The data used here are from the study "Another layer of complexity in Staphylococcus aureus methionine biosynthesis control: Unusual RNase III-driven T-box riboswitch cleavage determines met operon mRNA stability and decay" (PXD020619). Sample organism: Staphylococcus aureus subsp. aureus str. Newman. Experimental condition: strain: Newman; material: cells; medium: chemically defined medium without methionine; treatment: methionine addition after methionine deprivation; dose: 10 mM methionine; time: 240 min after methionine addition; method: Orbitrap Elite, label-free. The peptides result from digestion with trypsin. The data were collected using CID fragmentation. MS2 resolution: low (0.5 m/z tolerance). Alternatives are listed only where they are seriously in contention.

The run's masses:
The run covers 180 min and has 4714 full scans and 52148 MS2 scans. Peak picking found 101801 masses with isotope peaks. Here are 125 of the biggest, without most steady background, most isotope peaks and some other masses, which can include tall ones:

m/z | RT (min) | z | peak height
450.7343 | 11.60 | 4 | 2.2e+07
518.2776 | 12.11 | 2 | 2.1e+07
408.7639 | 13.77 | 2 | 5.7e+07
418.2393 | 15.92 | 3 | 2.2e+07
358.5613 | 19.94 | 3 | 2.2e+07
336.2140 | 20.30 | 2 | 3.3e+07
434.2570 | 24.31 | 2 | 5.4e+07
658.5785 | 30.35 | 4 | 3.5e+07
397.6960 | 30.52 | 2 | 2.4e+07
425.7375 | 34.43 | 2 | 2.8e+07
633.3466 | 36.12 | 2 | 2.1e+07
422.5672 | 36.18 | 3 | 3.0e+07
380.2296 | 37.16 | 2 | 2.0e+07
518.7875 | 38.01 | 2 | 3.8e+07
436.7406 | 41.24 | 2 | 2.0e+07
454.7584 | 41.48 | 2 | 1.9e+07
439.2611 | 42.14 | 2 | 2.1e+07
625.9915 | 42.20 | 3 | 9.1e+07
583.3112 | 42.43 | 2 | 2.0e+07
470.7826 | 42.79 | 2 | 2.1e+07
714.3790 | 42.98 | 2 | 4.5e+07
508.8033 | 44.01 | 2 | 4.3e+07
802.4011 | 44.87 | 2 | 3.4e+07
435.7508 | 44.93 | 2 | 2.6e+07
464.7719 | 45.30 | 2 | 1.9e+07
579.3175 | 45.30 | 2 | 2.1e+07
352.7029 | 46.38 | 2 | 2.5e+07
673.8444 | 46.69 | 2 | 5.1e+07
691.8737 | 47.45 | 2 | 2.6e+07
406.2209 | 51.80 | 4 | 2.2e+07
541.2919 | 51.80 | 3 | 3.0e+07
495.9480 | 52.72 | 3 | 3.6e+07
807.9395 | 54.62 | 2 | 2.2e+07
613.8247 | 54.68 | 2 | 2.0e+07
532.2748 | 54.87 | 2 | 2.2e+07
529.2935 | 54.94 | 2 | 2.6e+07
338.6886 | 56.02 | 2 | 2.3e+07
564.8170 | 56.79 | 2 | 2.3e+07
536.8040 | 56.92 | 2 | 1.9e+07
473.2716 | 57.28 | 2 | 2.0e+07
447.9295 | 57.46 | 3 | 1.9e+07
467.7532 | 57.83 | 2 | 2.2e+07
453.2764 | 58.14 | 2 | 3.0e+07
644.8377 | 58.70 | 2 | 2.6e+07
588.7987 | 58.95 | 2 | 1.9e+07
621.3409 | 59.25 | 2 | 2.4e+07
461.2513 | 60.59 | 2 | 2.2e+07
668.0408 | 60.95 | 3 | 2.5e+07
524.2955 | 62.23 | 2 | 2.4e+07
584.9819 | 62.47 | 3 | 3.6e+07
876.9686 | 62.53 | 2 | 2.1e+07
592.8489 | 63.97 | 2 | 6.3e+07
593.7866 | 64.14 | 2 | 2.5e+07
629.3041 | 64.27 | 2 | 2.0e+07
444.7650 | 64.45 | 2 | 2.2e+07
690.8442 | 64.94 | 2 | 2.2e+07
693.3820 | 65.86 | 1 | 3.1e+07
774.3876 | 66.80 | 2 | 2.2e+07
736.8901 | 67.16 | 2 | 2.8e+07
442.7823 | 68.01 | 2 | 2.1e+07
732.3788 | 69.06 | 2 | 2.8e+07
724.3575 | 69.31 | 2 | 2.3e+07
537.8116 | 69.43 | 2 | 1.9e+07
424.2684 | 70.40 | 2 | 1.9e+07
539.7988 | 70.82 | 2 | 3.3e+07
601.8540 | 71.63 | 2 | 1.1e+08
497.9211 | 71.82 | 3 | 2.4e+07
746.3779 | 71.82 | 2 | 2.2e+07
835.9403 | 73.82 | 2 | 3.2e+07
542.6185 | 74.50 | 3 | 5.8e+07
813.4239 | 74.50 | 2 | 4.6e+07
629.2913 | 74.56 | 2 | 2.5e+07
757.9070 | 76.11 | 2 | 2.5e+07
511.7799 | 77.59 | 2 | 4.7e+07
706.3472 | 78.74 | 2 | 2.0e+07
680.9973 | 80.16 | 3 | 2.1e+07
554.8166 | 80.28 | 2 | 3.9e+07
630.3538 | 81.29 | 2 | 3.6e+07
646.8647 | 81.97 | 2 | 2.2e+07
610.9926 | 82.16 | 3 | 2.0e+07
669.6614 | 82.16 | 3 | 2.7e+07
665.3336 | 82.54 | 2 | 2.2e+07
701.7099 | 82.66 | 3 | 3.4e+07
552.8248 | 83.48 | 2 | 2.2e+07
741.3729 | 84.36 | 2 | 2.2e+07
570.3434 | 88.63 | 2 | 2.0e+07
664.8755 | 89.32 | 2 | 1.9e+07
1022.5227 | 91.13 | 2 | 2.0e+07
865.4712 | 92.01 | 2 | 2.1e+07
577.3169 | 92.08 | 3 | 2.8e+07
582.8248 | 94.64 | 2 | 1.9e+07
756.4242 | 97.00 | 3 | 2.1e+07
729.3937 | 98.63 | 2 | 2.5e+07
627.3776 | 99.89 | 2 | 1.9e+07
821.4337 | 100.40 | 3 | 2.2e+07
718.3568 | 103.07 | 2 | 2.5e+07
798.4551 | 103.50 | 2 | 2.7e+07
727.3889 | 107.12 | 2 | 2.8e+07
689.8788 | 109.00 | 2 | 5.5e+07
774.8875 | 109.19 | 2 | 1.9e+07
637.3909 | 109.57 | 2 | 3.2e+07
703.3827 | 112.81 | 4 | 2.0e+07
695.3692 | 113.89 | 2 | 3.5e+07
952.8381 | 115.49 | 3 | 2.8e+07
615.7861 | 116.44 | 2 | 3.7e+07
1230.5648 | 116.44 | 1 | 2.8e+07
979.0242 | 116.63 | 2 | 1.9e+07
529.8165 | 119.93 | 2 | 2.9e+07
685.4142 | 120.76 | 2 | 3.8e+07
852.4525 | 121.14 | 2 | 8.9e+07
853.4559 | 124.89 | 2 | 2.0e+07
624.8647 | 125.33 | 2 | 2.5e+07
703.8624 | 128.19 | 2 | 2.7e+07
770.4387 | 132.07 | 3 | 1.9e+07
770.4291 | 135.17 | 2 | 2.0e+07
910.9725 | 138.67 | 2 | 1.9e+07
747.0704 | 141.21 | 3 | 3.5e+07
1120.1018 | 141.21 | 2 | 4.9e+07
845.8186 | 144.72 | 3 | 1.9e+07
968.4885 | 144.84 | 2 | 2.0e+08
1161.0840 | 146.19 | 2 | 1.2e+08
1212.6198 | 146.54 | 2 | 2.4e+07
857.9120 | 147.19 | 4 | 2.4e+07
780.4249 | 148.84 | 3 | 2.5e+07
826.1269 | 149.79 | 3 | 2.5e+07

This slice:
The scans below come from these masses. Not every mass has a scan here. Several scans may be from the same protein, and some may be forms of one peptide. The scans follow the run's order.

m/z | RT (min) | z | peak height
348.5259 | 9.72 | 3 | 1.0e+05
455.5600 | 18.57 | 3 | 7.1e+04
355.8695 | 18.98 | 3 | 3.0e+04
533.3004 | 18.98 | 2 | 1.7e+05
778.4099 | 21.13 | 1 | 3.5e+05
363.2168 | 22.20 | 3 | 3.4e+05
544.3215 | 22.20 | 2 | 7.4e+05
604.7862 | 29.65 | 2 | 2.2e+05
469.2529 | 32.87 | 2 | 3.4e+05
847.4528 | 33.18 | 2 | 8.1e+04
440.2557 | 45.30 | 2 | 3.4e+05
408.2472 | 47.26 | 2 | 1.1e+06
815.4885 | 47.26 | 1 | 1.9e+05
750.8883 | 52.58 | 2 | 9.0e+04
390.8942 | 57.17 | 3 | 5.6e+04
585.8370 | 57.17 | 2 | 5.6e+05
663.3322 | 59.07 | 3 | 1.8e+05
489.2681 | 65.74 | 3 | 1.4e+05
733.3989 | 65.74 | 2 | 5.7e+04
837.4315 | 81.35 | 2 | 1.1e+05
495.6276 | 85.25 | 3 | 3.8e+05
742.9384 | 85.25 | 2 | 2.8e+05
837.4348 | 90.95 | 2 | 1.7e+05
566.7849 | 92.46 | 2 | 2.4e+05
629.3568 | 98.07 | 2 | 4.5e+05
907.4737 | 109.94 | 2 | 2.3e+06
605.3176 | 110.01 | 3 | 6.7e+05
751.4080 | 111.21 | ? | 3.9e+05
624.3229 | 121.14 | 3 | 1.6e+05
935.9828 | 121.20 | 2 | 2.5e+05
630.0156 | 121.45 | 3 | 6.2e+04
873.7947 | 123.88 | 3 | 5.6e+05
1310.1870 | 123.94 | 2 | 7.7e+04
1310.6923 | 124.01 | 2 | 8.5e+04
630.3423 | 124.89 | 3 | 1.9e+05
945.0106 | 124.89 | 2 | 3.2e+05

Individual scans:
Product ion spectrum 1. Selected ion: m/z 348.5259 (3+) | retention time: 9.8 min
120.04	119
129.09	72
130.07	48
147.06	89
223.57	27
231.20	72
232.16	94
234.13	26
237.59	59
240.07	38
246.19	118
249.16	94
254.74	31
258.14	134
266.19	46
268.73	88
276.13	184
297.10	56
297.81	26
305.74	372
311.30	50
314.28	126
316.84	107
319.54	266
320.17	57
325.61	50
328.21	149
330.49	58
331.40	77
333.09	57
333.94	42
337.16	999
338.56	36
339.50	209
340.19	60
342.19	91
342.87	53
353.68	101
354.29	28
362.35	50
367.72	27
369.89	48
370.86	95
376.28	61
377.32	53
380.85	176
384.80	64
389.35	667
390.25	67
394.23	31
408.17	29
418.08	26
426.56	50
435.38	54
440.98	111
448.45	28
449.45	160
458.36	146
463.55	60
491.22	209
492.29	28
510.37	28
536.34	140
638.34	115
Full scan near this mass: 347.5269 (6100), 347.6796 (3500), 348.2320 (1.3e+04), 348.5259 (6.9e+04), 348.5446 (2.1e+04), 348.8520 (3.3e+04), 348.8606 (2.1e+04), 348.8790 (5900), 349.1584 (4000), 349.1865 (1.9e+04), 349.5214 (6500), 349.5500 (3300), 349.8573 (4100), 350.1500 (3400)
Suggested sequence: KHQNFIEK, confident, 99%
Source protein: thioredoxin-dependent peroxiredoxin (NWMN_1755, A0A0H3K9A6)
Ion assignments: 389.35 -> y3, 305.74 -> y7^3, 276.13 -> y2, 449.45 -> b7^2 or y7-H2O^2, 328.21 -> b5^2, 458.36 -> y7^2, 536.34 -> y4, 258.14 -> y2-H2O, 120.04 -> Imm-F, 316.84 -> y5-H2O^2, 249.16 -> b2-NH3, 147.06 -> y1, 268.73 -> y4^2, 390.25 -> y3 13C, 266.19 -> b2, 394.23 -> b3

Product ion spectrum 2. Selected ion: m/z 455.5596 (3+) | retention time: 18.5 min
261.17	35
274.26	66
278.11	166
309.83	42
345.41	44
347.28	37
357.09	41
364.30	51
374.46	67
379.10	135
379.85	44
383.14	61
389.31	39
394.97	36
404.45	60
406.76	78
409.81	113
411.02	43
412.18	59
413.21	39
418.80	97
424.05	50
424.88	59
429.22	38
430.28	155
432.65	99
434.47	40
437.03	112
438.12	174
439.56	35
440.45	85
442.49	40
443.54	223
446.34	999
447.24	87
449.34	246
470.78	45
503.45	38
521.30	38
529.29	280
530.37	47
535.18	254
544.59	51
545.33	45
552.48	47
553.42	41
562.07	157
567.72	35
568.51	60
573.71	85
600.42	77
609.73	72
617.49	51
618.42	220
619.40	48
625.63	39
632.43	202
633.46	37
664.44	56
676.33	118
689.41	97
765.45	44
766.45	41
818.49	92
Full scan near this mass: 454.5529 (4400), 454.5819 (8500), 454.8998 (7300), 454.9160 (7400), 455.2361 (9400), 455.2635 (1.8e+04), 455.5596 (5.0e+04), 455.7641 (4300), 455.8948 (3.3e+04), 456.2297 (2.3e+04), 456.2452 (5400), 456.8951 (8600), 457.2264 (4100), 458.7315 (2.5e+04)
Suggested sequence: RAMAVATEQEMK, confident, 99%
Source protein: Flotillin-like protein FloA (floA, A6QHB6)
Ion assignments: 529.29 -> b5, 535.18 -> y4, 278.11 -> y2, 430.28 -> b4, 409.81 -> y7-H2O^2, 418.80 -> y7^2, 600.42 -> b6, 530.37 -> b5 13C, 765.45 -> y6

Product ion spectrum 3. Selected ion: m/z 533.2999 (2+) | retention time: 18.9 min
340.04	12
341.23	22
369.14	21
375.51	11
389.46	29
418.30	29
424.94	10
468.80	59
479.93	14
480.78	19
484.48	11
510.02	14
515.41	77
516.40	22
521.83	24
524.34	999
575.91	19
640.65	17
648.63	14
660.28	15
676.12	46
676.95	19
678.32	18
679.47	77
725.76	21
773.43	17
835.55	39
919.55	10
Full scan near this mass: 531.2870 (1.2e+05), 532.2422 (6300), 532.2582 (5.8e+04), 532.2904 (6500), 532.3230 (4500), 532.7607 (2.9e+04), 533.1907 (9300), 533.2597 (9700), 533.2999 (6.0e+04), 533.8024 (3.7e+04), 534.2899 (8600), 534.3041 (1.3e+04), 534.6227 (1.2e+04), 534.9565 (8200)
Suggested sequence: ETGVYQLKK, confident, 99%
Source protein: thioredoxin-dependent peroxiredoxin (NWMN_1755, A0A0H3K9A6)
Ion assignments: 524.34 -> prec-H2O^2, 679.47 -> y5, 468.80 -> y8^2, 835.55 -> y7, 418.30 -> y7^2, 369.14 -> b4-H2O

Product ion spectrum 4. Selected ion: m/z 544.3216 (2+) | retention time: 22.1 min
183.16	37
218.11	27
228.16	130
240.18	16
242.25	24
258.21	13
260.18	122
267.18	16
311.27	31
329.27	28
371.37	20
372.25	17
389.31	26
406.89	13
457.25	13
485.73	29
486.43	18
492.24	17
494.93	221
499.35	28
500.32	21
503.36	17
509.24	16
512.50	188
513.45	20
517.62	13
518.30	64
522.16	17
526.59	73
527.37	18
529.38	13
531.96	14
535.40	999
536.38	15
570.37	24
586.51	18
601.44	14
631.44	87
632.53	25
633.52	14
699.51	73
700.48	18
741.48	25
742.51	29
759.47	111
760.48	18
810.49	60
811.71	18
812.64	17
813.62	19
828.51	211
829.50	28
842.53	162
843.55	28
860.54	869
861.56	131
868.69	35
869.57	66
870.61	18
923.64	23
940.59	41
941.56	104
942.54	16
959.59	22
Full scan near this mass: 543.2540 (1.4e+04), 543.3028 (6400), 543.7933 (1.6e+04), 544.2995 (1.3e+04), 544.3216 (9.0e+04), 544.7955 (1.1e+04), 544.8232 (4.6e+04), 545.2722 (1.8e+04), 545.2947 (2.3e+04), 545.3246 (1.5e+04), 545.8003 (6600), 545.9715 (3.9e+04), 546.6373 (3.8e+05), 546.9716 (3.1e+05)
Suggested sequence: VKTQIEELK, confident, 99%
Source protein: thioredoxin-dependent peroxiredoxin (NWMN_1755, A0A0H3K9A6)
Ion assignments: 535.40 -> prec-H2O^2, 860.54 -> y7, 494.93 -> y8^2, 828.51 -> b7, 842.53 -> y7-H2O, 861.56 -> y7 13C, 228.16 -> b2, 260.18 -> y2, 759.47 -> y6, 941.56 -> b8, 631.44 -> y5, 699.51 -> b6, 518.30 -> y4, 810.49 -> b7-H2O, 311.27 -> b3-H2O, 742.51 -> y6-NH3, 829.50 -> b7 13C, 329.27 -> b3, 389.31 -> y3, 632.53 -> y5 13C, 741.48 -> y6-H2O, 242.25 -> y2-H2O, 570.37 -> b5, 923.64 -> b8-H2O, 700.48 -> b6 13C, 760.48 -> y6 13C, 942.54 -> b8 13C

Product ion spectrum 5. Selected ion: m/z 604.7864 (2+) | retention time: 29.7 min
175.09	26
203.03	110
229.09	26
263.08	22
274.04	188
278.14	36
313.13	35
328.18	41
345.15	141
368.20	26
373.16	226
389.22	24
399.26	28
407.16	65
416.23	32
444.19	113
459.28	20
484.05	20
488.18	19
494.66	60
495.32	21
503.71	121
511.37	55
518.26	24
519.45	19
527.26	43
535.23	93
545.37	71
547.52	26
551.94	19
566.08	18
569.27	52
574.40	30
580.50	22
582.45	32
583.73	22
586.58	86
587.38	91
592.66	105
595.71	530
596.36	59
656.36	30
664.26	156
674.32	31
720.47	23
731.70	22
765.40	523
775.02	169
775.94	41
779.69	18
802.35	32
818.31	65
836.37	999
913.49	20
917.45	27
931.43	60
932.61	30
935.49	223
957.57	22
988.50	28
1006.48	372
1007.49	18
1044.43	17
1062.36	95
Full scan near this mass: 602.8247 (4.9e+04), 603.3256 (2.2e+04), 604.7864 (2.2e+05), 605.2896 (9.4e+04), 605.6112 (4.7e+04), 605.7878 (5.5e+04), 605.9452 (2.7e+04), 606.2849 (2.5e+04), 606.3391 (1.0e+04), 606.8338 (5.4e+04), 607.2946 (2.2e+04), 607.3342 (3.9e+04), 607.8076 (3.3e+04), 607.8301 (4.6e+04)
Against scan 2, the neutral mass is about 156.10 Da lighter. The peaks in common include that scan's y2, y4 and y6. Shifted by that mass: scan 2's b4 to 274.04 (b3 here), b5 to 373.16 (b4 here), b6 to 444.19 (b5 here).
Suggested sequence: AMAVATEQEMK, confident, 99%
Source protein: Flotillin-like protein FloA (floA, A6QHB6)
Ion assignments: 836.37 -> y7, 595.71 -> prec-H2O^2, 765.40 -> y6, 1006.48 -> y9, 373.16 -> b4, 935.49 -> y8, 274.04 -> b3, 664.26 -> y5, 345.15 -> a4, 503.71 -> y9^2, 444.19 -> b5, 203.03 -> b2, 1062.36 -> b10, 535.23 -> y4, 545.37 -> b6, 407.16 -> y3, 818.31 -> y7-H2O, 931.43 -> b9, 569.27 -> y10^2, 527.26 -> b6-H2O, 278.14 -> y2, 802.35 -> b8, 416.23 -> a5, 674.32 -> b7, 656.36 -> b7-H2O, 932.61 -> b9 13C, 988.50 -> y9-H2O, 917.45 -> y8-H2O, 175.09 -> a2, 389.22 -> y3-H2O, 518.26 -> y4-NH3, 1007.49 -> y9 13C, 1044.43 -> b10-H2O

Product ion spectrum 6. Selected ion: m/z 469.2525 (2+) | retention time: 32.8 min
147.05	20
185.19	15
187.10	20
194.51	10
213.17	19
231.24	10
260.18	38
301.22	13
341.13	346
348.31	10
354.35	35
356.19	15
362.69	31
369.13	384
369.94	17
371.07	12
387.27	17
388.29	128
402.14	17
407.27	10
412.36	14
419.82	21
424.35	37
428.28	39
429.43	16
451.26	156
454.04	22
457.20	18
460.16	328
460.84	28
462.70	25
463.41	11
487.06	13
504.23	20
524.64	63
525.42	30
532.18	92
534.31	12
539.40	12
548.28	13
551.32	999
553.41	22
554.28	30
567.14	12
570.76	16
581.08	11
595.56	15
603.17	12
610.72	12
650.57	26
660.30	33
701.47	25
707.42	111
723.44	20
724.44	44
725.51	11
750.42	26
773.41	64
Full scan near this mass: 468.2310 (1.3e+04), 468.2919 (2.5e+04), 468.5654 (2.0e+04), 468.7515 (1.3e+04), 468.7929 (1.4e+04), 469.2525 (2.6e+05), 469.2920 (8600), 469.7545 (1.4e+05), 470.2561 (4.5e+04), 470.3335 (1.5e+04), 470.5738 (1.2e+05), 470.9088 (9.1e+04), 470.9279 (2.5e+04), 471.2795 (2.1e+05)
Compared with scan 3, this peptide measures about 128.09 Da lighter. Shifted by that mass, divided by the ion's charge: scan 3's y5 to 551.32 (y4 here), y7 to 707.42 (y6 here), y7^2 to 354.35 (y6^2 here).
Suggested sequence: ETGVYQLK, confident, 99%
Source protein: thioredoxin-dependent peroxiredoxin (NWMN_1755, A0A0H3K9A6)
Ion assignments: 551.32 -> y4, 369.13 -> b4-H2O, 460.16 -> prec-H2O^2, 388.29 -> y3, 707.42 -> y6, 532.18 -> b5-H2O, 773.41 -> b7-H2O, 354.35 -> y6^2, 660.30 -> b6-H2O, 369.94 -> b4-H2O 13C

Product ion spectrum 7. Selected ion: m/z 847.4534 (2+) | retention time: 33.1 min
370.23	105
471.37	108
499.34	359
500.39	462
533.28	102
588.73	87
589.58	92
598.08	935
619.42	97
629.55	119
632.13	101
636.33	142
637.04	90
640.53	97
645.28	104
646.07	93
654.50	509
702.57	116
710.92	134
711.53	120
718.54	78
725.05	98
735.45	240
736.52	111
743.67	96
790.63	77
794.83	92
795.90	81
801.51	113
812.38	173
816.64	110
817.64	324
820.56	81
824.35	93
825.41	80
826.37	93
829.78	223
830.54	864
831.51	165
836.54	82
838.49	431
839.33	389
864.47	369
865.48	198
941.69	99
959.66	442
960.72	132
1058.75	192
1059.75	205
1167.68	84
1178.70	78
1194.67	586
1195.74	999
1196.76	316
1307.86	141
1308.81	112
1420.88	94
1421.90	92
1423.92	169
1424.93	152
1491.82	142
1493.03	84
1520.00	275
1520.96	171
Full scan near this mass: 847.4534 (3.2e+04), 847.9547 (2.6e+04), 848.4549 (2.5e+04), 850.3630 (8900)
Suggested sequence: no peptide assigned

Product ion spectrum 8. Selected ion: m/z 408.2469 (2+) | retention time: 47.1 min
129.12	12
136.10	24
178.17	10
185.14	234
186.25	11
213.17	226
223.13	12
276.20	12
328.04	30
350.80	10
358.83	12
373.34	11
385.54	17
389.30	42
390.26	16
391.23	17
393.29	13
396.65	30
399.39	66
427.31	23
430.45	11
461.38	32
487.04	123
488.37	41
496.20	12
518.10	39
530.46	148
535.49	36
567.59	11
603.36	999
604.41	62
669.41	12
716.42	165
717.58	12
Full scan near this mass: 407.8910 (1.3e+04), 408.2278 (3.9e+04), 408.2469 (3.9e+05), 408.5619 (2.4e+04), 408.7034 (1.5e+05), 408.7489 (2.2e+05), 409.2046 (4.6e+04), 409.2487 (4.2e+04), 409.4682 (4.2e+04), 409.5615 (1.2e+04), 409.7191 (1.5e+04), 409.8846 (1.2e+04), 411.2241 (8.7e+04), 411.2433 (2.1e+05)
Suggested sequence: VLDVIEK, confident, 99%
Source protein: thioredoxin-dependent peroxiredoxin (NWMN_1755, A0A0H3K9A6)
Ion assignments: 603.36 -> y5, 185.14 -> a2, 213.17 -> b2, 716.42 -> y6, 604.41 -> y5 13C, 389.30 -> y3, 488.37 -> y4, 427.31 -> b4, 390.26 -> y3 13C, 669.41 -> b6, 717.58 -> y6 13C, 276.20 -> y2

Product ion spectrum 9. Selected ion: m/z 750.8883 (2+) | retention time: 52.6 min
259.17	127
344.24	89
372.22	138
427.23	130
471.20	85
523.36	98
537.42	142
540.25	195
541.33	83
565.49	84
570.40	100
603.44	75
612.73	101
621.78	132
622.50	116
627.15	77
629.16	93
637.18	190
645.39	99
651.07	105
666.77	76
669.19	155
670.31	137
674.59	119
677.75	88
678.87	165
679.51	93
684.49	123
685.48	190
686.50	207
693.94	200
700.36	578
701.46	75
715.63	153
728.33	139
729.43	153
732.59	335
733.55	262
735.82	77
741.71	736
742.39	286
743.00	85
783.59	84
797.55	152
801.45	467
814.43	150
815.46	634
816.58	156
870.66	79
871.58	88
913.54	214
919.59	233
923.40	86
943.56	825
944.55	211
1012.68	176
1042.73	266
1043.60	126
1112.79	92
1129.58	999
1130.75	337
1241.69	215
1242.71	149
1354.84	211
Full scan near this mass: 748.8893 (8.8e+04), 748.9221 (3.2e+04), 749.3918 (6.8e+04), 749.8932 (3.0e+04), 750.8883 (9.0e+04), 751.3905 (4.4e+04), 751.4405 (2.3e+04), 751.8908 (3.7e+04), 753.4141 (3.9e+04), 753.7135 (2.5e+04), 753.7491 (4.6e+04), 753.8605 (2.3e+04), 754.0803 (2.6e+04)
Suggested sequence: SGNISVKDYYNLK, confident, 99%
Source protein: Flotillin-like protein FloA (floA, A6QHB6)
Ion assignments: 1129.58 -> y9, 943.56 -> y7, 741.71 -> prec-H2O^2, 815.46 -> y6, 700.36 -> y5, 801.45 -> b8, 1130.75 -> y9 13C, 1042.73 -> y8, 1241.69 -> b11, 1354.84 -> b12, 944.55 -> y7 13C, 686.50 -> b7, 816.58 -> y6 13C, 1242.71 -> y10, 537.42 -> y4, 372.22 -> b4, 259.17 -> b3, 1043.60 -> y8 13C, 344.24 -> a4, 565.49 -> y9^2, 701.46 -> y5 13C

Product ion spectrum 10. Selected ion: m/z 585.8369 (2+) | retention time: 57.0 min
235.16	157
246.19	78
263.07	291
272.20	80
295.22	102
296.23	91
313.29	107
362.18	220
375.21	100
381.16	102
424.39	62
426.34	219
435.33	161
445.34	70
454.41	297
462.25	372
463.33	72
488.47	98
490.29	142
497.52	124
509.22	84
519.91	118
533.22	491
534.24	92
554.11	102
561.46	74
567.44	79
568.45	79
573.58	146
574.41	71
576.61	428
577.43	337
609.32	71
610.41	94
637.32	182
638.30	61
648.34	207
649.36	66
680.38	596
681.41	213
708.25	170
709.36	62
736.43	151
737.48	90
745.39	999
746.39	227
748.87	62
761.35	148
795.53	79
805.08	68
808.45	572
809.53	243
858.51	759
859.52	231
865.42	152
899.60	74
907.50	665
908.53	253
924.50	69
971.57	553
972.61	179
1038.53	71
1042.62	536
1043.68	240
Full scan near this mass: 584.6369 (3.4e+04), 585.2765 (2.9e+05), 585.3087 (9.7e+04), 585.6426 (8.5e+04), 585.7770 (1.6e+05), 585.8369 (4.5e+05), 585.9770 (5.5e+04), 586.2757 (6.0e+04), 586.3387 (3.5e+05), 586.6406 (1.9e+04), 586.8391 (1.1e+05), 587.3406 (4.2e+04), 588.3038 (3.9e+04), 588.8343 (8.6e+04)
Suggested sequence: KAIIYFYPR, confident, 99%
Source protein: thioredoxin-dependent peroxiredoxin (NWMN_1755, A0A0H3K9A6)
Ion assignments: 745.39 -> y5, 858.51 -> y6, 971.57 -> y7, 1042.62 -> y8, 576.61 -> prec-H2O^2, 1043.68 -> y8 13C, 859.52 -> y6 13C, 746.39 -> y5 13C, 426.34 -> b4, 972.61 -> y7 13C, 435.33 -> y3, 736.43 -> b6, 313.29 -> b3, 295.22 -> b3-H2O, 737.48 -> b6 13C, 272.20 -> y2, 561.46 -> a5, 899.60 -> b7

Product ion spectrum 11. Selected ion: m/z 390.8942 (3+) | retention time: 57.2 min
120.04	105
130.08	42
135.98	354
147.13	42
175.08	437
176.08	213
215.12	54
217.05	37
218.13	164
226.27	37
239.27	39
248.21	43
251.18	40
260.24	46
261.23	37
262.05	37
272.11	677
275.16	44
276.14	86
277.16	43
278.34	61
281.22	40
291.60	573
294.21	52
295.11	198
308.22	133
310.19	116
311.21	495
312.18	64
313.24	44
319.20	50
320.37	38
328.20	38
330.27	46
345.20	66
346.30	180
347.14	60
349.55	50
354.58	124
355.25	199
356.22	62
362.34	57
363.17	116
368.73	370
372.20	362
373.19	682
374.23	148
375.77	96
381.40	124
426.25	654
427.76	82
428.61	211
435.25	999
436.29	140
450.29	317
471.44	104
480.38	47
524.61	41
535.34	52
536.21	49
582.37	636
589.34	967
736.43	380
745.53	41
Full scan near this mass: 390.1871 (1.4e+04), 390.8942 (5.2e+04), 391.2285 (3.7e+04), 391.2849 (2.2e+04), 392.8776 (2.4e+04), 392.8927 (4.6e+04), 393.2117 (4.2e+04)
The same neutral mass as scan 10, in a different charge state and at about the same time. The peaks in common include scan 10's b4, b6, y2 and y3.
Suggested sequence: KAIIYFYPR, confident, 99%
Source protein: thioredoxin-dependent peroxiredoxin (NWMN_1755, A0A0H3K9A6)
Ion assignments: 435.25 -> y3, 589.34 -> b5, 373.19 -> y5^2, 272.11 -> y2, 426.25 -> b4, 582.37 -> y4, 291.60 -> y4^2, 175.08 -> y1, 736.43 -> b6, 368.73 -> b6^2, 135.98 -> Imm-Y, 450.29 -> b7^2, 295.11 -> b5^2 or b3-H2O, 218.13 -> y3^2, 436.29 -> y3 13C, 120.04 -> Imm-F

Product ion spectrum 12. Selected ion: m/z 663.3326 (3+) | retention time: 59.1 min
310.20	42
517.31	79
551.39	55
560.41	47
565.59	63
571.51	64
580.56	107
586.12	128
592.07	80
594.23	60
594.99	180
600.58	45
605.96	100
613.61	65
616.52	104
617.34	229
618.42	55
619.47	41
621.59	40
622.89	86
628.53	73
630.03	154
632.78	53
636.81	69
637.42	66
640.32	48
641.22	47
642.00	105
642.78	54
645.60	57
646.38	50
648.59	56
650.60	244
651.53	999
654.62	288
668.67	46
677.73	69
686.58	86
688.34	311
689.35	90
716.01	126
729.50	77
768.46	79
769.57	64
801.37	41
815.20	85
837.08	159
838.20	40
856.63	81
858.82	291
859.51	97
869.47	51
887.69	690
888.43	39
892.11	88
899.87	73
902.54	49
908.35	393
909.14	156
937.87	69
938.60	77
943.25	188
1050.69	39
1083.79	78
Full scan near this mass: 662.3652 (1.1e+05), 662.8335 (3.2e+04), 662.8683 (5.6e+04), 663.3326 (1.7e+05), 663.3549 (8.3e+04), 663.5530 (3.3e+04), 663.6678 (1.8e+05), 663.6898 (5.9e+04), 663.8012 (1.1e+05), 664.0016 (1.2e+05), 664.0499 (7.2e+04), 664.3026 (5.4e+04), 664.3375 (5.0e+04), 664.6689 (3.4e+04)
Suggested sequence: LTTNQLESHYLAGGNVDR, confident, 99%
Source protein: Flotillin-like protein FloA (floA, A6QHB6)
Ion assignments: 887.69 -> y16^2, 688.34 -> y7, 617.34 -> y6, 594.99 -> y11^2, 837.08 -> y15^2, 716.01 -> y13^2, 642.00 -> b11-H2O^2, 859.51 -> a8, 689.35 -> y7 13C, 686.58 -> b12^2, 592.07 -> y16^3, 551.39 -> y10^2, 618.42 -> y6 13C, 869.47 -> b8-H2O, 560.41 -> y5, 801.37 -> y8

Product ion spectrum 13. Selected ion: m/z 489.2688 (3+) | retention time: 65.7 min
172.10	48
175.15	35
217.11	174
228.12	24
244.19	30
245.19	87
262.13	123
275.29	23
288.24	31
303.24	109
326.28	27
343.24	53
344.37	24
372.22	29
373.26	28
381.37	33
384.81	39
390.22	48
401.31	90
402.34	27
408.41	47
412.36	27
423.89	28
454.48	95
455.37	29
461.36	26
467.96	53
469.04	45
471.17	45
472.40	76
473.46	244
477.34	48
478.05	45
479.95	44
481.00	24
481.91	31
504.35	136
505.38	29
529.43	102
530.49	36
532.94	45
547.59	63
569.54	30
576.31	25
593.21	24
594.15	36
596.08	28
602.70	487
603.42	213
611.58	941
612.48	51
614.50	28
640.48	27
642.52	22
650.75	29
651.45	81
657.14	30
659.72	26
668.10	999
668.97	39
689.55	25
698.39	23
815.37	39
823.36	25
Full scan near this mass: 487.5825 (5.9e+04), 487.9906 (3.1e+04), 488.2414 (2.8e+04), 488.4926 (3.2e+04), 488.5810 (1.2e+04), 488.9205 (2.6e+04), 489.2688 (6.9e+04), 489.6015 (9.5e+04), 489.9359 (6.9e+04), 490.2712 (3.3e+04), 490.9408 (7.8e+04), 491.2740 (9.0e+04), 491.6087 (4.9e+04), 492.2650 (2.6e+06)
Suggested sequence: MLQKGEQFPIFK, confident, 99%
Source protein: thioredoxin-dependent peroxiredoxin (NWMN_1755, A0A0H3K9A6)
Ion assignments: 668.10 -> y11^2, 611.58 -> y10^2, 217.11 -> a2, 504.35 -> y4, 245.19 -> b2, 651.45 -> y5, 815.37 -> b7, 505.38 -> y4 13C

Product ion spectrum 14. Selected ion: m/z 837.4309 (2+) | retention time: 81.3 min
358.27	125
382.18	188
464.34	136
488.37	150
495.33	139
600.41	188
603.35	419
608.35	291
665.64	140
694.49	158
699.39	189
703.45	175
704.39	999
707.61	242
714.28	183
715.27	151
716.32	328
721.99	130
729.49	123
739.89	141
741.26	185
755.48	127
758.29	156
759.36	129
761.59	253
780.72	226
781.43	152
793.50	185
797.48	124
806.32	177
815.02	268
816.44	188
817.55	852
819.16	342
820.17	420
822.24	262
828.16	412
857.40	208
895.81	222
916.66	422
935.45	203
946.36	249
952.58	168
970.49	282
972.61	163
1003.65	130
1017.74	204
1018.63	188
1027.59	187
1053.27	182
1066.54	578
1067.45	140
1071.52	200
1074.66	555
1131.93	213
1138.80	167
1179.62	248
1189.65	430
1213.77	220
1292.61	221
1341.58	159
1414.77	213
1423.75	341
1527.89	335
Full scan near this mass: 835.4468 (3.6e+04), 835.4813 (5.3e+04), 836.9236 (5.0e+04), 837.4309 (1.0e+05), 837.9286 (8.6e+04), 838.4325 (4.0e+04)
Suggested sequence: LENQDGTVITN[+0.9840]DILK, fairly confident, 95%
Source protein: thioredoxin-dependent peroxiredoxin (NWMN_1755, A0A0H3K9A6)
Ion assignments: 704.39 -> y6, 817.55 -> y7, 1074.66 -> y10, 1189.65 -> y11, 916.66 -> y8, 603.35 -> y5, 828.16 -> prec-H2O^2, 1527.89 -> b14, 716.32 -> y13^2, 970.49 -> b9, 1414.77 -> b13 or y13-NH3, 857.40 -> b8, 1017.74 -> y9, 1071.52 -> b10, 600.41 -> b5, 741.26 -> b7-NH3, 952.58 -> b9-H2O, 758.29 -> b7, 488.37 -> y4

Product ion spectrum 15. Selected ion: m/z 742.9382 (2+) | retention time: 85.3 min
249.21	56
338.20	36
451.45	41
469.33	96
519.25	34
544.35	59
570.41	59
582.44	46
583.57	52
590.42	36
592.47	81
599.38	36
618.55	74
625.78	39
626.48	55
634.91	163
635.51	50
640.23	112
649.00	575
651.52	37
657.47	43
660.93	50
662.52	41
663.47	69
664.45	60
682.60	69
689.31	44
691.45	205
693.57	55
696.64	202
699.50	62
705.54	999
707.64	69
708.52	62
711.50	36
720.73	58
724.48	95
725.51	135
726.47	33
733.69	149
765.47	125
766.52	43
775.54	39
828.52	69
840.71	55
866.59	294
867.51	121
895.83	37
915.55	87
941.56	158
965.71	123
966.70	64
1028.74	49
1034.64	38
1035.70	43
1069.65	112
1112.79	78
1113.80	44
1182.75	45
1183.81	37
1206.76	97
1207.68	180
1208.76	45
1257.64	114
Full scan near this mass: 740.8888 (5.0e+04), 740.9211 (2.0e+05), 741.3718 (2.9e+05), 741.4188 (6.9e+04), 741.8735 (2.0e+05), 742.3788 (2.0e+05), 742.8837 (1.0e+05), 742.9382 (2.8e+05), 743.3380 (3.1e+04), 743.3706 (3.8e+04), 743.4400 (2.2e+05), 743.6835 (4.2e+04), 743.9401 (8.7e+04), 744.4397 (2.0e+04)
Against scan 4, this peptide measures about 397.23 Da heavier. Recurring here: that scan's b5, b6, b7 and b8. Shifted by that mass, divided by the ion's charge: that scan's y2 to 657.47 (y6 here), y4 to 915.55 (y8 here), y5 to 1028.74 (y9 here), y7 to 1257.64 (y11 here), y8^2 to 693.57 (y12^2 here).
Suggested sequence: VKTQIEELKNILG, confident, 99%
Source protein: thioredoxin-dependent peroxiredoxin (NWMN_1755, A0A0H3K9A6)
Ion assignments: 705.54 -> b12^2, 649.00 -> b11^2, 941.56 -> b8, 1257.64 -> y11, 1069.65 -> b9, 915.55 -> y8, 592.47 -> b10^2, 828.52 -> b7, 699.50 -> b6, 544.35 -> y5, 570.41 -> b5, 693.57 -> y12^2, 1028.74 -> y9, 657.47 -> y6

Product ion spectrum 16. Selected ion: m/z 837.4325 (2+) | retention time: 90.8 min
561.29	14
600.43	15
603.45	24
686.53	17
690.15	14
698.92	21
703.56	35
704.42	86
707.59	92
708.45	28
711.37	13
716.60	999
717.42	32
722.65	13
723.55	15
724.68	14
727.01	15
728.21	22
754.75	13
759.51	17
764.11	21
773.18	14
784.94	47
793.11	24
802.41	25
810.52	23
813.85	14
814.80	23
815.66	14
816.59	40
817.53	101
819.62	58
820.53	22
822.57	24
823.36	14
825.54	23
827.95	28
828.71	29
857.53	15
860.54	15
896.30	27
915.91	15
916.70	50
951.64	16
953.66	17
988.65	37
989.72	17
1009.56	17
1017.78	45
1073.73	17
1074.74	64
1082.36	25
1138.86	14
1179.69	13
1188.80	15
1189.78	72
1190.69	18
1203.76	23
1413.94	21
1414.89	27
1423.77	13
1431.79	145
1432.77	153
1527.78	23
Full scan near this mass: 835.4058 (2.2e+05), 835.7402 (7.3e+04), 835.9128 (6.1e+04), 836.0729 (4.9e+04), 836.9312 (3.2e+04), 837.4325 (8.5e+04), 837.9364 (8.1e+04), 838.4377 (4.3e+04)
The same precursor as scan 14, but 9 min later. Recurring here: scan 14's y5, y6, y7, y8, y9, y10, y11 and y13^2.
Suggested sequence: LENQDGTVITN[+0.9840]DILK, fairly confident, 90%
Source protein: thioredoxin-dependent peroxiredoxin (NWMN_1755, A0A0H3K9A6)
Ion assignments: 716.60 -> y13^2, 1432.77 -> y13 13C, 1431.79 -> y13, 817.53 -> y7, 707.59 -> y13-H2O^2, 704.42 -> y6, 1189.78 -> y11, 1074.74 -> y10, 916.70 -> y8, 1017.78 -> y9, 828.71 -> prec-H2O^2, 603.45 -> y5, 1527.78 -> b14, 1413.94 -> y13-H2O, 1190.69 -> y11 13C

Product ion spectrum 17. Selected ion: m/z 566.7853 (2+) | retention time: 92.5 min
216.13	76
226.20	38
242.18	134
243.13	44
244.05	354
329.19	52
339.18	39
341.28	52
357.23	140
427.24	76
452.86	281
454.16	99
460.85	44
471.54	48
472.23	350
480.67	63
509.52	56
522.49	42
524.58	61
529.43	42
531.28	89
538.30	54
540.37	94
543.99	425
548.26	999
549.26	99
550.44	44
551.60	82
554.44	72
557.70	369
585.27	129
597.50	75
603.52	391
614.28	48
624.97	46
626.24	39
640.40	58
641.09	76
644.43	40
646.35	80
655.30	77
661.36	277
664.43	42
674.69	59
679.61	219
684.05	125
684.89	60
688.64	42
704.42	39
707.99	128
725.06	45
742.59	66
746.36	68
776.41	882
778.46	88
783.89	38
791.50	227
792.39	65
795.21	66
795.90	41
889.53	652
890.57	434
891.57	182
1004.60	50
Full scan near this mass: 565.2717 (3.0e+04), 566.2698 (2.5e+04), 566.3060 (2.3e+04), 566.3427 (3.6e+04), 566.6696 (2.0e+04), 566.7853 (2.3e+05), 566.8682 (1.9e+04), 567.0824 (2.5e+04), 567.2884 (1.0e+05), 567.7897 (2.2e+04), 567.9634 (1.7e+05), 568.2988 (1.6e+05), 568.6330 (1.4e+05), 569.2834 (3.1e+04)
Suggested sequence: [+57.0215]-ADIDLPFER, leaning, 80% or AD[+57.0215]IDLPFER, doubtful, 5%
Source protein: Flotillin-like protein FloA (floA, A6QHB6)
Ion assignments, assuming the first: 548.26 -> y4, 776.41 -> y6, 889.53 -> y7, 890.57 -> y7 13C, 557.70 -> prec-H2O^2, 244.05 -> b2, 472.23 -> b4, 661.36 -> y5, 357.23 -> b3, 585.27 -> b5, 549.26 -> y4 13C, 454.16 -> b4-H2O, 531.28 -> y4-NH3, 216.13 -> a2, 329.19 -> a3, 1004.60 -> y8, 664.43 -> b6-H2O, 644.43 -> y5-NH3, 339.18 -> b3-H2O, 226.20 -> b2-H2O

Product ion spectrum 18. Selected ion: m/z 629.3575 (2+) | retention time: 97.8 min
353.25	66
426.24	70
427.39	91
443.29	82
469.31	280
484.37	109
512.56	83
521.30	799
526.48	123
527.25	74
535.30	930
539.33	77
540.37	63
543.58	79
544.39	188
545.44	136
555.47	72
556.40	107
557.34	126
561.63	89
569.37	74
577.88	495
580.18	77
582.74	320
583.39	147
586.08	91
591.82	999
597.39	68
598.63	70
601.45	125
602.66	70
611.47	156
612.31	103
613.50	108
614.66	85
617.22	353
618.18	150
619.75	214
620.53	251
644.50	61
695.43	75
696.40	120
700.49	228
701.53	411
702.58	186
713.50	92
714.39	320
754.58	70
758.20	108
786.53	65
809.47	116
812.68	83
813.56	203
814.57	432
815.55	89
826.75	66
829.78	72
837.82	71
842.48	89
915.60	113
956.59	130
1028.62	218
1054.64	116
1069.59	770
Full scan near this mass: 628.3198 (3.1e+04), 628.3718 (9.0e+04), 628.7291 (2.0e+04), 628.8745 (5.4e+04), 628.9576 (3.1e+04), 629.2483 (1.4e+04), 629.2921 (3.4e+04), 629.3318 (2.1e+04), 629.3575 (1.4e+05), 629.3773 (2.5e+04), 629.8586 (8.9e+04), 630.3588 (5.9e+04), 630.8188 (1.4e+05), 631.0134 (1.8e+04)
Against scan 15, this peptide measures about 227.16 Da lighter. Recurring here: that scan's y5, y8 and y9. Shifted by that mass, divided by the ion's charge: scan 15's b7 to 601.45 (b5 here), b8 to 714.39 (b6 here), b9 to 842.48 (b7 here), b11^2 to 535.30 (b9^2 here), b12^2 to 591.82 (b10^2 here).
Suggested sequence: TQIEELKNILG, confident, 99%
Source protein: thioredoxin-dependent peroxiredoxin (NWMN_1755, A0A0H3K9A6)
Ion assignments: 591.82 -> b10^2, 535.30 -> b9^2, 1069.59 -> b9, 714.39 -> b6, 620.53 -> prec-H2O^2, 1028.62 -> y9, 544.39 -> y5, 956.59 -> b8, 601.45 -> b5, 696.40 -> b6-H2O, 915.60 -> y8, 842.48 -> b7, 786.53 -> y7

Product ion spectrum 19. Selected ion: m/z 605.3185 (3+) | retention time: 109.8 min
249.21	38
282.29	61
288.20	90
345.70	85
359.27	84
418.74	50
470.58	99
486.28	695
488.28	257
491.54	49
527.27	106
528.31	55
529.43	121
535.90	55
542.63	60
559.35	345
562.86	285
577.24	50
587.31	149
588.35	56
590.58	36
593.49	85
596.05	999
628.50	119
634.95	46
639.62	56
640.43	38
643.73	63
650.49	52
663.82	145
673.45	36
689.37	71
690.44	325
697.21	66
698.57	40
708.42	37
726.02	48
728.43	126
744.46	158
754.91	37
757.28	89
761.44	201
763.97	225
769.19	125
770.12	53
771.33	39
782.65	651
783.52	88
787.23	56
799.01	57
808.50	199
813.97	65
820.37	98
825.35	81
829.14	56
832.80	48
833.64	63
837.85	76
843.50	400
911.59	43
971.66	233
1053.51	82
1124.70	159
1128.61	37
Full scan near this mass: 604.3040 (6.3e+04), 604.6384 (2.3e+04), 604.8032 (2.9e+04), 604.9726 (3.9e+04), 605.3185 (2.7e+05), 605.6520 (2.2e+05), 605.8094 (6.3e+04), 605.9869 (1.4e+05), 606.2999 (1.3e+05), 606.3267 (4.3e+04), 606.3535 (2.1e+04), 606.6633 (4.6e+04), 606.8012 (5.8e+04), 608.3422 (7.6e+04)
Suggested sequence: VVEAESEVPLAMAEALR, confident, 99%
Source protein: Flotillin-like protein FloA (floA, A6QHB6)
Ion assignments: 486.28 -> y9^2, 843.50 -> b8, 559.35 -> y5, 690.44 -> y6, 562.86 -> b11^2, 488.28 -> y4, 971.66 -> y9, 763.97 -> b15^2, 761.44 -> y7, 808.50 -> y15^2, 1124.70 -> b11, 663.82 -> b13^2, 728.43 -> b14^2, 628.50 -> b12^2, 820.37 -> b16^2, 288.20 -> y2, 345.70 -> y6^2, 359.27 -> y3, 1053.51 -> b10, 535.90 -> y10^2, 634.95 -> y12-H2O^2, 708.42 -> y13^2, 754.91 -> b15-H2O^2, 673.45 -> y6-NH3

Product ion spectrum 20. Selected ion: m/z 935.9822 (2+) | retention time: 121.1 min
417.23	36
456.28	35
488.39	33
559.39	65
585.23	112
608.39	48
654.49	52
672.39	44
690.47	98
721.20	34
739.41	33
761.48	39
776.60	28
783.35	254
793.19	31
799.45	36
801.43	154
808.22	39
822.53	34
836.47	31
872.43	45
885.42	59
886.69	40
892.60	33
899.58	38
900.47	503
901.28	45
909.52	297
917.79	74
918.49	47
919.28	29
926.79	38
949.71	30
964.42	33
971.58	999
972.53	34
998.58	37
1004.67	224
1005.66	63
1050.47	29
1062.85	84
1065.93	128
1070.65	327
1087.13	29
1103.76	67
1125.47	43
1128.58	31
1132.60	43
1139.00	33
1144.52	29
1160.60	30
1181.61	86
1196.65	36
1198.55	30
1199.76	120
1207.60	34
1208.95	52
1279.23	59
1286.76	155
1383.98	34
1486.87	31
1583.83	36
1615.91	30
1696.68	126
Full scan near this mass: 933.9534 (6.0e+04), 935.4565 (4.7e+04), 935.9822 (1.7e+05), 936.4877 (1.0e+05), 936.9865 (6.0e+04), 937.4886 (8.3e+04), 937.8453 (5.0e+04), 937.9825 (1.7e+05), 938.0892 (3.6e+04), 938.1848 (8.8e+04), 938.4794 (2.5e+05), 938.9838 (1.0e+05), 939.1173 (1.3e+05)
Against scan 19, this peptide measures about 57.02 Da heavier. Shared peaks include that scan's y4, y5, y6, y7 and y9. Moved by the same mass: scan 19's b8 to 900.47, b11 to 1181.61.
Suggested sequence: [+57.0215]-VVEAESEVPLAMAEALR, leaning, 75%
Source protein: Flotillin-like protein FloA (floA, A6QHB6), if the peptide is right
Ion assignments: 971.58 -> y9, 900.47 -> b8, 1070.65 -> y10, 783.35 -> b7-H2O, 1286.76 -> y12, 801.43 -> b7, 1199.76 -> y11, 585.23 -> b5, 690.47 -> y6, 1181.61 -> b11, 559.39 -> y5, 654.49 -> b6-H2O, 901.28 -> b8 13C, 872.43 -> a8, 761.48 -> y7, 1583.83 -> b15, 456.28 -> b4, 972.53 -> y9 13C, 488.39 -> y4, 1486.87 -> y14, 1615.91 -> y15

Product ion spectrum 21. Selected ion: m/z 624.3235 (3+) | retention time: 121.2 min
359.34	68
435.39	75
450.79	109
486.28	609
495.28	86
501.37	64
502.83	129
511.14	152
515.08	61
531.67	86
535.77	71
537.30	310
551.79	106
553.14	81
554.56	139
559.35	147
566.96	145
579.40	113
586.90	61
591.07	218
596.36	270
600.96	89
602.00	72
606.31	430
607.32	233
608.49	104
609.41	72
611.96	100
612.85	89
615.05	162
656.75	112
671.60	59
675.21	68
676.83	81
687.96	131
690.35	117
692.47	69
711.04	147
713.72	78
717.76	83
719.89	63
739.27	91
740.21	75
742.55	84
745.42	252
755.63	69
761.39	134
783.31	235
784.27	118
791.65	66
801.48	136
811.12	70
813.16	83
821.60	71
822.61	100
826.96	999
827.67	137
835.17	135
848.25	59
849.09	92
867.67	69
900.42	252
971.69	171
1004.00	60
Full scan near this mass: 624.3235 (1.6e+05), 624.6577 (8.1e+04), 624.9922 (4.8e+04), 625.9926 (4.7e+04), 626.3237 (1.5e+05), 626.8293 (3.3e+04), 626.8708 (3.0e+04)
Suggested sequence: [+57.0215]-VVEAESEVPLAMAEALR, doubtful, 15% or VVEAESE[+57.0215]VPLAMAEALR, doubtful, 10%
Source protein: Flotillin-like protein FloA (floA, A6QHB6), if the peptide is right
Ion assignments, assuming the first: 486.28 -> y9^2, 900.42 -> b8, 971.69 -> y9, 559.35 -> y5, 801.48 -> b7, 761.39 -> y7, 690.35 -> y6, 656.75 -> b12^2, 450.79 -> b8^2, 849.09 -> b16^2 or y16-H2O^2, 535.77 -> y10^2, 692.47 -> b13^2, 359.34 -> y3

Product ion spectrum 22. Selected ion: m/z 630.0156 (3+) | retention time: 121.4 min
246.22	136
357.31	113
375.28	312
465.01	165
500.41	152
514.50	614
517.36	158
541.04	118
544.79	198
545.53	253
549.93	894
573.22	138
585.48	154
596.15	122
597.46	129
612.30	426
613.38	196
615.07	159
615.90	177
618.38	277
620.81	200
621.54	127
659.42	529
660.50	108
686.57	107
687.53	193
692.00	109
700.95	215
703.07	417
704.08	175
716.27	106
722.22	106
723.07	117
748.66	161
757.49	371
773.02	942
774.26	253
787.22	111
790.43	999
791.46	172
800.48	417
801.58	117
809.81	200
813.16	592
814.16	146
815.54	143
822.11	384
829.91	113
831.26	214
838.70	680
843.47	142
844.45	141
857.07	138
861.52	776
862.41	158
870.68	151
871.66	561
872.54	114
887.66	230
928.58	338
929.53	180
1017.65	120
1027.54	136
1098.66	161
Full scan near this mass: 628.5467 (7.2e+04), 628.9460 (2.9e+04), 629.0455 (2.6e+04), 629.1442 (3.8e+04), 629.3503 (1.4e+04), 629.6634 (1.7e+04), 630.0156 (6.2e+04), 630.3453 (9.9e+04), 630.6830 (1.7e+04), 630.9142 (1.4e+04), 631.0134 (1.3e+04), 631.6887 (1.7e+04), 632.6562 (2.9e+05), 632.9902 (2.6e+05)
Suggested sequence: VIETPFIAGVAMNGIEVK, confident, 99%
Source protein: Flotillin-like protein FloA (floA, A6QHB6)
Ion assignments: 790.43 -> y7, 549.93 -> b11^2, 861.52 -> y8, 838.70 -> y16^2, 514.50 -> b10^2, 813.16 -> b16-H2O^2, 871.66 -> b17^2, 659.42 -> y6, 800.48 -> b7, 822.11 -> b16^2, 757.49 -> b15^2, 928.58 -> b9, 375.28 -> y3, 700.95 -> b14^2, 544.79 -> y11^2, 687.53 -> b6, 929.53 -> b9 13C, 791.46 -> y7 13C, 465.01 -> b9^2, 748.66 -> b15-H2O^2, 1098.66 -> b11, 862.41 -> y8 13C, 1027.54 -> b10, 246.22 -> y2, 1017.65 -> y10, 541.04 -> b11-H2O^2, 801.58 -> b7 13C, 357.31 -> y3-H2O, 692.00 -> b14-H2O^2, 660.50 -> y6 13C

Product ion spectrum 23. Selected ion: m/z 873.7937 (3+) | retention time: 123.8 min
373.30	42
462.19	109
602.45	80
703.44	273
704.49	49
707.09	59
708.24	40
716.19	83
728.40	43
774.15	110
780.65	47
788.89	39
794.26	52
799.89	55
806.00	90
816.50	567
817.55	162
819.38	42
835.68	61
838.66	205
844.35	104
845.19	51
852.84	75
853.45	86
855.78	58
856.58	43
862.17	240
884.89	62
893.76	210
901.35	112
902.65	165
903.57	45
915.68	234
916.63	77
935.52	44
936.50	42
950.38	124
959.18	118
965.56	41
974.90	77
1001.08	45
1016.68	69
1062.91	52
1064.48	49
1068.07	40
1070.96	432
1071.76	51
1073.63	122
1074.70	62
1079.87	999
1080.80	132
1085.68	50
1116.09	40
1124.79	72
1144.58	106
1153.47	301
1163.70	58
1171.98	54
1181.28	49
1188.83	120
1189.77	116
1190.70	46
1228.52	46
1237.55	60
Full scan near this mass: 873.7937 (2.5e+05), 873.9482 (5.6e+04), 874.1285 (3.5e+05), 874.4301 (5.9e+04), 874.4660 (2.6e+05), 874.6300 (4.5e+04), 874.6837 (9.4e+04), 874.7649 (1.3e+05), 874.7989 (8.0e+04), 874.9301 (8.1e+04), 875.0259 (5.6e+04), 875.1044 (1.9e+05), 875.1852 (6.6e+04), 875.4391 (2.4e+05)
Suggested sequence: GEQFPIFKLENQDGTVITNDILK, confident, 99%
Source protein: thioredoxin-dependent peroxiredoxin (NWMN_1755, A0A0H3K9A6)
Ion assignments: 1079.87 -> y19^2, 816.50 -> y7, 1153.47 -> y20^2, 703.44 -> y6, 915.68 -> y8, 893.76 -> b16-H2O^2, 902.65 -> b16^2, 817.55 -> y7 13C, 1073.63 -> y10, 1188.83 -> y11, 959.18 -> b17^2, 901.35 -> y16^2, 774.15 -> b13^2, 462.19 -> b4, 716.19 -> y13^2 or b12^2, 602.45 -> y5, 916.63 -> y8 13C, 1016.68 -> y9, 1074.70 -> y10 13C, 704.49 -> y6 13C, 780.65 -> y14^2, 373.30 -> y3, 819.38 -> b7

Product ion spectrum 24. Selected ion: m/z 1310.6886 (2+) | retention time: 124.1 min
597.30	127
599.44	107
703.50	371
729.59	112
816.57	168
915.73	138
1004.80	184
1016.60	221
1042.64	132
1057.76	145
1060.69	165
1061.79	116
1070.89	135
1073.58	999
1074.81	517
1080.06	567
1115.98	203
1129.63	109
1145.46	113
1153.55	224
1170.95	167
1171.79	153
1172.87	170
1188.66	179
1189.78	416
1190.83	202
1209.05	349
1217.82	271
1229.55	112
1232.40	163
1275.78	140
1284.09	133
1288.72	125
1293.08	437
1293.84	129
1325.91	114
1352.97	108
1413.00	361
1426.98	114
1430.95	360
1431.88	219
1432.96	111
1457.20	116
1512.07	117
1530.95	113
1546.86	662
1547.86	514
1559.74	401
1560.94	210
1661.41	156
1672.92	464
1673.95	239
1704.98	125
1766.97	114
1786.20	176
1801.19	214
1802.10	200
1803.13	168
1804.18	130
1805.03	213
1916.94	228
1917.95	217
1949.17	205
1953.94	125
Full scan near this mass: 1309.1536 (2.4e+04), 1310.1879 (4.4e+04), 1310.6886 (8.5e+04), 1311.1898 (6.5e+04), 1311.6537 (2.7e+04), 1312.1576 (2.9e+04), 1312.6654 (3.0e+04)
Suggested sequence: GEQFPIFKLENQDGTVITNDILK selected as M+1, fairly confident, 95%
Source protein: thioredoxin-dependent peroxiredoxin (NWMN_1755, A0A0H3K9A6)
Ion assignments: 1073.58 -> y10, 1546.86 -> b13, 1080.06 -> y19^2, 1547.86 -> b13 13C, 1672.92 -> y15, 1189.78 -> b10, 1559.74 -> y14, 703.50 -> y6, 1430.95 -> y13, 1673.95 -> y15 13C, 1916.94 -> b17, 1153.55 -> y20^2, 1016.60 -> y9, 1917.95 -> b17 13C, 1801.19 -> y16, 1560.94 -> y14 13C, 1190.83 -> b10 13C, 1802.10 -> y16 13C, 1188.66 -> y11, 1172.87 -> b10-NH3, 816.57 -> y7, 1060.69 -> b9, 1275.78 -> a11, 915.73 -> y8, 1042.64 -> b9-H2O, 1704.98 -> b15, 1061.79 -> b9 13C

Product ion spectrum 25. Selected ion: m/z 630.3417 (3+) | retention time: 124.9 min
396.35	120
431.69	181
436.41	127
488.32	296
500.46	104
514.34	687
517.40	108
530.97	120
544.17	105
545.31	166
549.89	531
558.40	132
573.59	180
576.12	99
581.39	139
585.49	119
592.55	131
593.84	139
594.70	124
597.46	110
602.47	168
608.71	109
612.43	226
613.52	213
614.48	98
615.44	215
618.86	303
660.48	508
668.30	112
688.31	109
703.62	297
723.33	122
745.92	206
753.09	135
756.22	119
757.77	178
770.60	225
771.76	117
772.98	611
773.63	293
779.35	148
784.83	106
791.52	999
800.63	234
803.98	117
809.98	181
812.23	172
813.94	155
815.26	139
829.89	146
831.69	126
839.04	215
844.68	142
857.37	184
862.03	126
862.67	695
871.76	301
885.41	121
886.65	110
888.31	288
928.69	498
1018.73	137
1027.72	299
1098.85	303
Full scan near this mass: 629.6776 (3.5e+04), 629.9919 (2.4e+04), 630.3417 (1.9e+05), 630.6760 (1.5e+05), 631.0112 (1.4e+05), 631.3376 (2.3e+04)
Compared with scan 22, the neutral mass is about 0.98 Da heavier. The peaks in common include scan 22's b7, b9, b10, b10^2, b11, b11^2 and y16^2.
Suggested sequence: VIETPFIAGVAMN[+0.9840]GIEVK, confident, 98%
Source protein: Flotillin-like protein FloA (floA, A6QHB6)
Ion assignments: 791.52 -> y7, 862.67 -> y8, 514.34 -> b10^2, 549.89 -> b11^2, 660.48 -> y6, 928.69 -> b9, 1098.85 -> b11, 871.76 -> b8 or b17^2, 1027.72 -> b10, 488.32 -> y4, 800.63 -> b7, 615.44 -> b12^2, 839.04 -> y16^2, 1018.73 -> y10

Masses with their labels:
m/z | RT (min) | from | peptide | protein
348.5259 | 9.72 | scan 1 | KHQNFIEK | thioredoxin-dependent peroxiredoxin (A0A0H3K9A6)
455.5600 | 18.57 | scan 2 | RAMAVATEQEMK | floA
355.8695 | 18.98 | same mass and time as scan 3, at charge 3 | ETGVYQLKK | thioredoxin-dependent peroxiredoxin (A0A0H3K9A6)
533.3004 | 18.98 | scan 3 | ETGVYQLKK | thioredoxin-dependent peroxiredoxin (A0A0H3K9A6)
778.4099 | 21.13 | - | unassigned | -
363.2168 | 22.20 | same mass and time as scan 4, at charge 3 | VKTQIEELK | thioredoxin-dependent peroxiredoxin (A0A0H3K9A6)
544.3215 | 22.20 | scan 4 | VKTQIEELK | thioredoxin-dependent peroxiredoxin (A0A0H3K9A6)
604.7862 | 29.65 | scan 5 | AMAVATEQEMK | floA
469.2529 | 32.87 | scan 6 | ETGVYQLK | thioredoxin-dependent peroxiredoxin (A0A0H3K9A6)
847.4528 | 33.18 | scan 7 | unassigned | -
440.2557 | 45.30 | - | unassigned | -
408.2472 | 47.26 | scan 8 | VLDVIEK | thioredoxin-dependent peroxiredoxin (A0A0H3K9A6)
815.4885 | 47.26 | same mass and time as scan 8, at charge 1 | VLDVIEK | thioredoxin-dependent peroxiredoxin (A0A0H3K9A6)
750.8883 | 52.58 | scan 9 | SGNISVKDYYNLK | floA
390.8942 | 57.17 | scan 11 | KAIIYFYPR | thioredoxin-dependent peroxiredoxin (A0A0H3K9A6)
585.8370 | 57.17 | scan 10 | KAIIYFYPR | thioredoxin-dependent peroxiredoxin (A0A0H3K9A6)
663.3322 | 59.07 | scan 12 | LTTNQLESHYLAGGNVDR | floA
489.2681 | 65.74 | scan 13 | MLQKGEQFPIFK | thioredoxin-dependent peroxiredoxin (A0A0H3K9A6)
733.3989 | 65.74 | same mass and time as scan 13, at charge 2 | MLQKGEQFPIFK | thioredoxin-dependent peroxiredoxin (A0A0H3K9A6)
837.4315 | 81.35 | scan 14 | LENQDGTVITN[+0.9840]DILK | thioredoxin-dependent peroxiredoxin (A0A0H3K9A6)
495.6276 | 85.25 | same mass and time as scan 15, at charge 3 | VKTQIEELKNILG | thioredoxin-dependent peroxiredoxin (A0A0H3K9A6)
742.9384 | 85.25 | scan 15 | VKTQIEELKNILG | thioredoxin-dependent peroxiredoxin (A0A0H3K9A6)
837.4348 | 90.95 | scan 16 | LENQDGTVITN[+0.9840]DILK | thioredoxin-dependent peroxiredoxin (A0A0H3K9A6)
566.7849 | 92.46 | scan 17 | [+57.0215]-ADIDLPFER (site uncertain) | floA
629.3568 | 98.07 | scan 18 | TQIEELKNILG | thioredoxin-dependent peroxiredoxin (A0A0H3K9A6)
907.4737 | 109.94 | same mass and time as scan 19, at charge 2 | VVEAESEVPLAMAEALR | floA
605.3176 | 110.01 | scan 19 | VVEAESEVPLAMAEALR | floA
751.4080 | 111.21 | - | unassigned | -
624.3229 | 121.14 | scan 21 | [+57.0215]-VVEAESEVPLAMAEALR (only a guess) | floA, if the peptide is right
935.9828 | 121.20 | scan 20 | [+57.0215]-VVEAESEVPLAMAEALR (uncertain) | floA, if the peptide is right
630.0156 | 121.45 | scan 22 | VIETPFIAGVAMNGIEVK | floA
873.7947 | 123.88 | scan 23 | GEQFPIFKLENQDGTVITNDILK | thioredoxin-dependent peroxiredoxin (A0A0H3K9A6)
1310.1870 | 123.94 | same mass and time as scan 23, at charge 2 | GEQFPIFKLENQDGTVITNDILK | thioredoxin-dependent peroxiredoxin (A0A0H3K9A6)
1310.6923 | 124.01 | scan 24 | GEQFPIFKLENQDGTVITNDILK selected as M+1 | thioredoxin-dependent peroxiredoxin (A0A0H3K9A6)
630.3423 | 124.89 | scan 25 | VIETPFIAGVAMN[+0.9840]GIEVK | floA
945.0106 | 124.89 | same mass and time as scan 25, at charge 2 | VIETPFIAGVAMN[+0.9840]GIEVK | floA

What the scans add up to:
- Scans 1, 3, 4, 6, 8, 10, 11, 13, 14, 15, 16, 18, 23 and 24: 11 peptides of thioredoxin-dependent peroxiredoxin (NWMN_1755, A0A0H3K9A6). These scans cover residues 1-27, 30-38, 75-82, 100-108, 130-136 and 139-151 of its 151 residues.
- Scans 2, 5, 9, 12, 17, 19, 22 and 25: 7 peptides of Flotillin-like protein FloA (floA, A6QHB6). These scans cover residues 71-88, 99-107, 130-147, 253-264 and 274-303 of its 329 residues. Scans 20 and 21 may belong here too.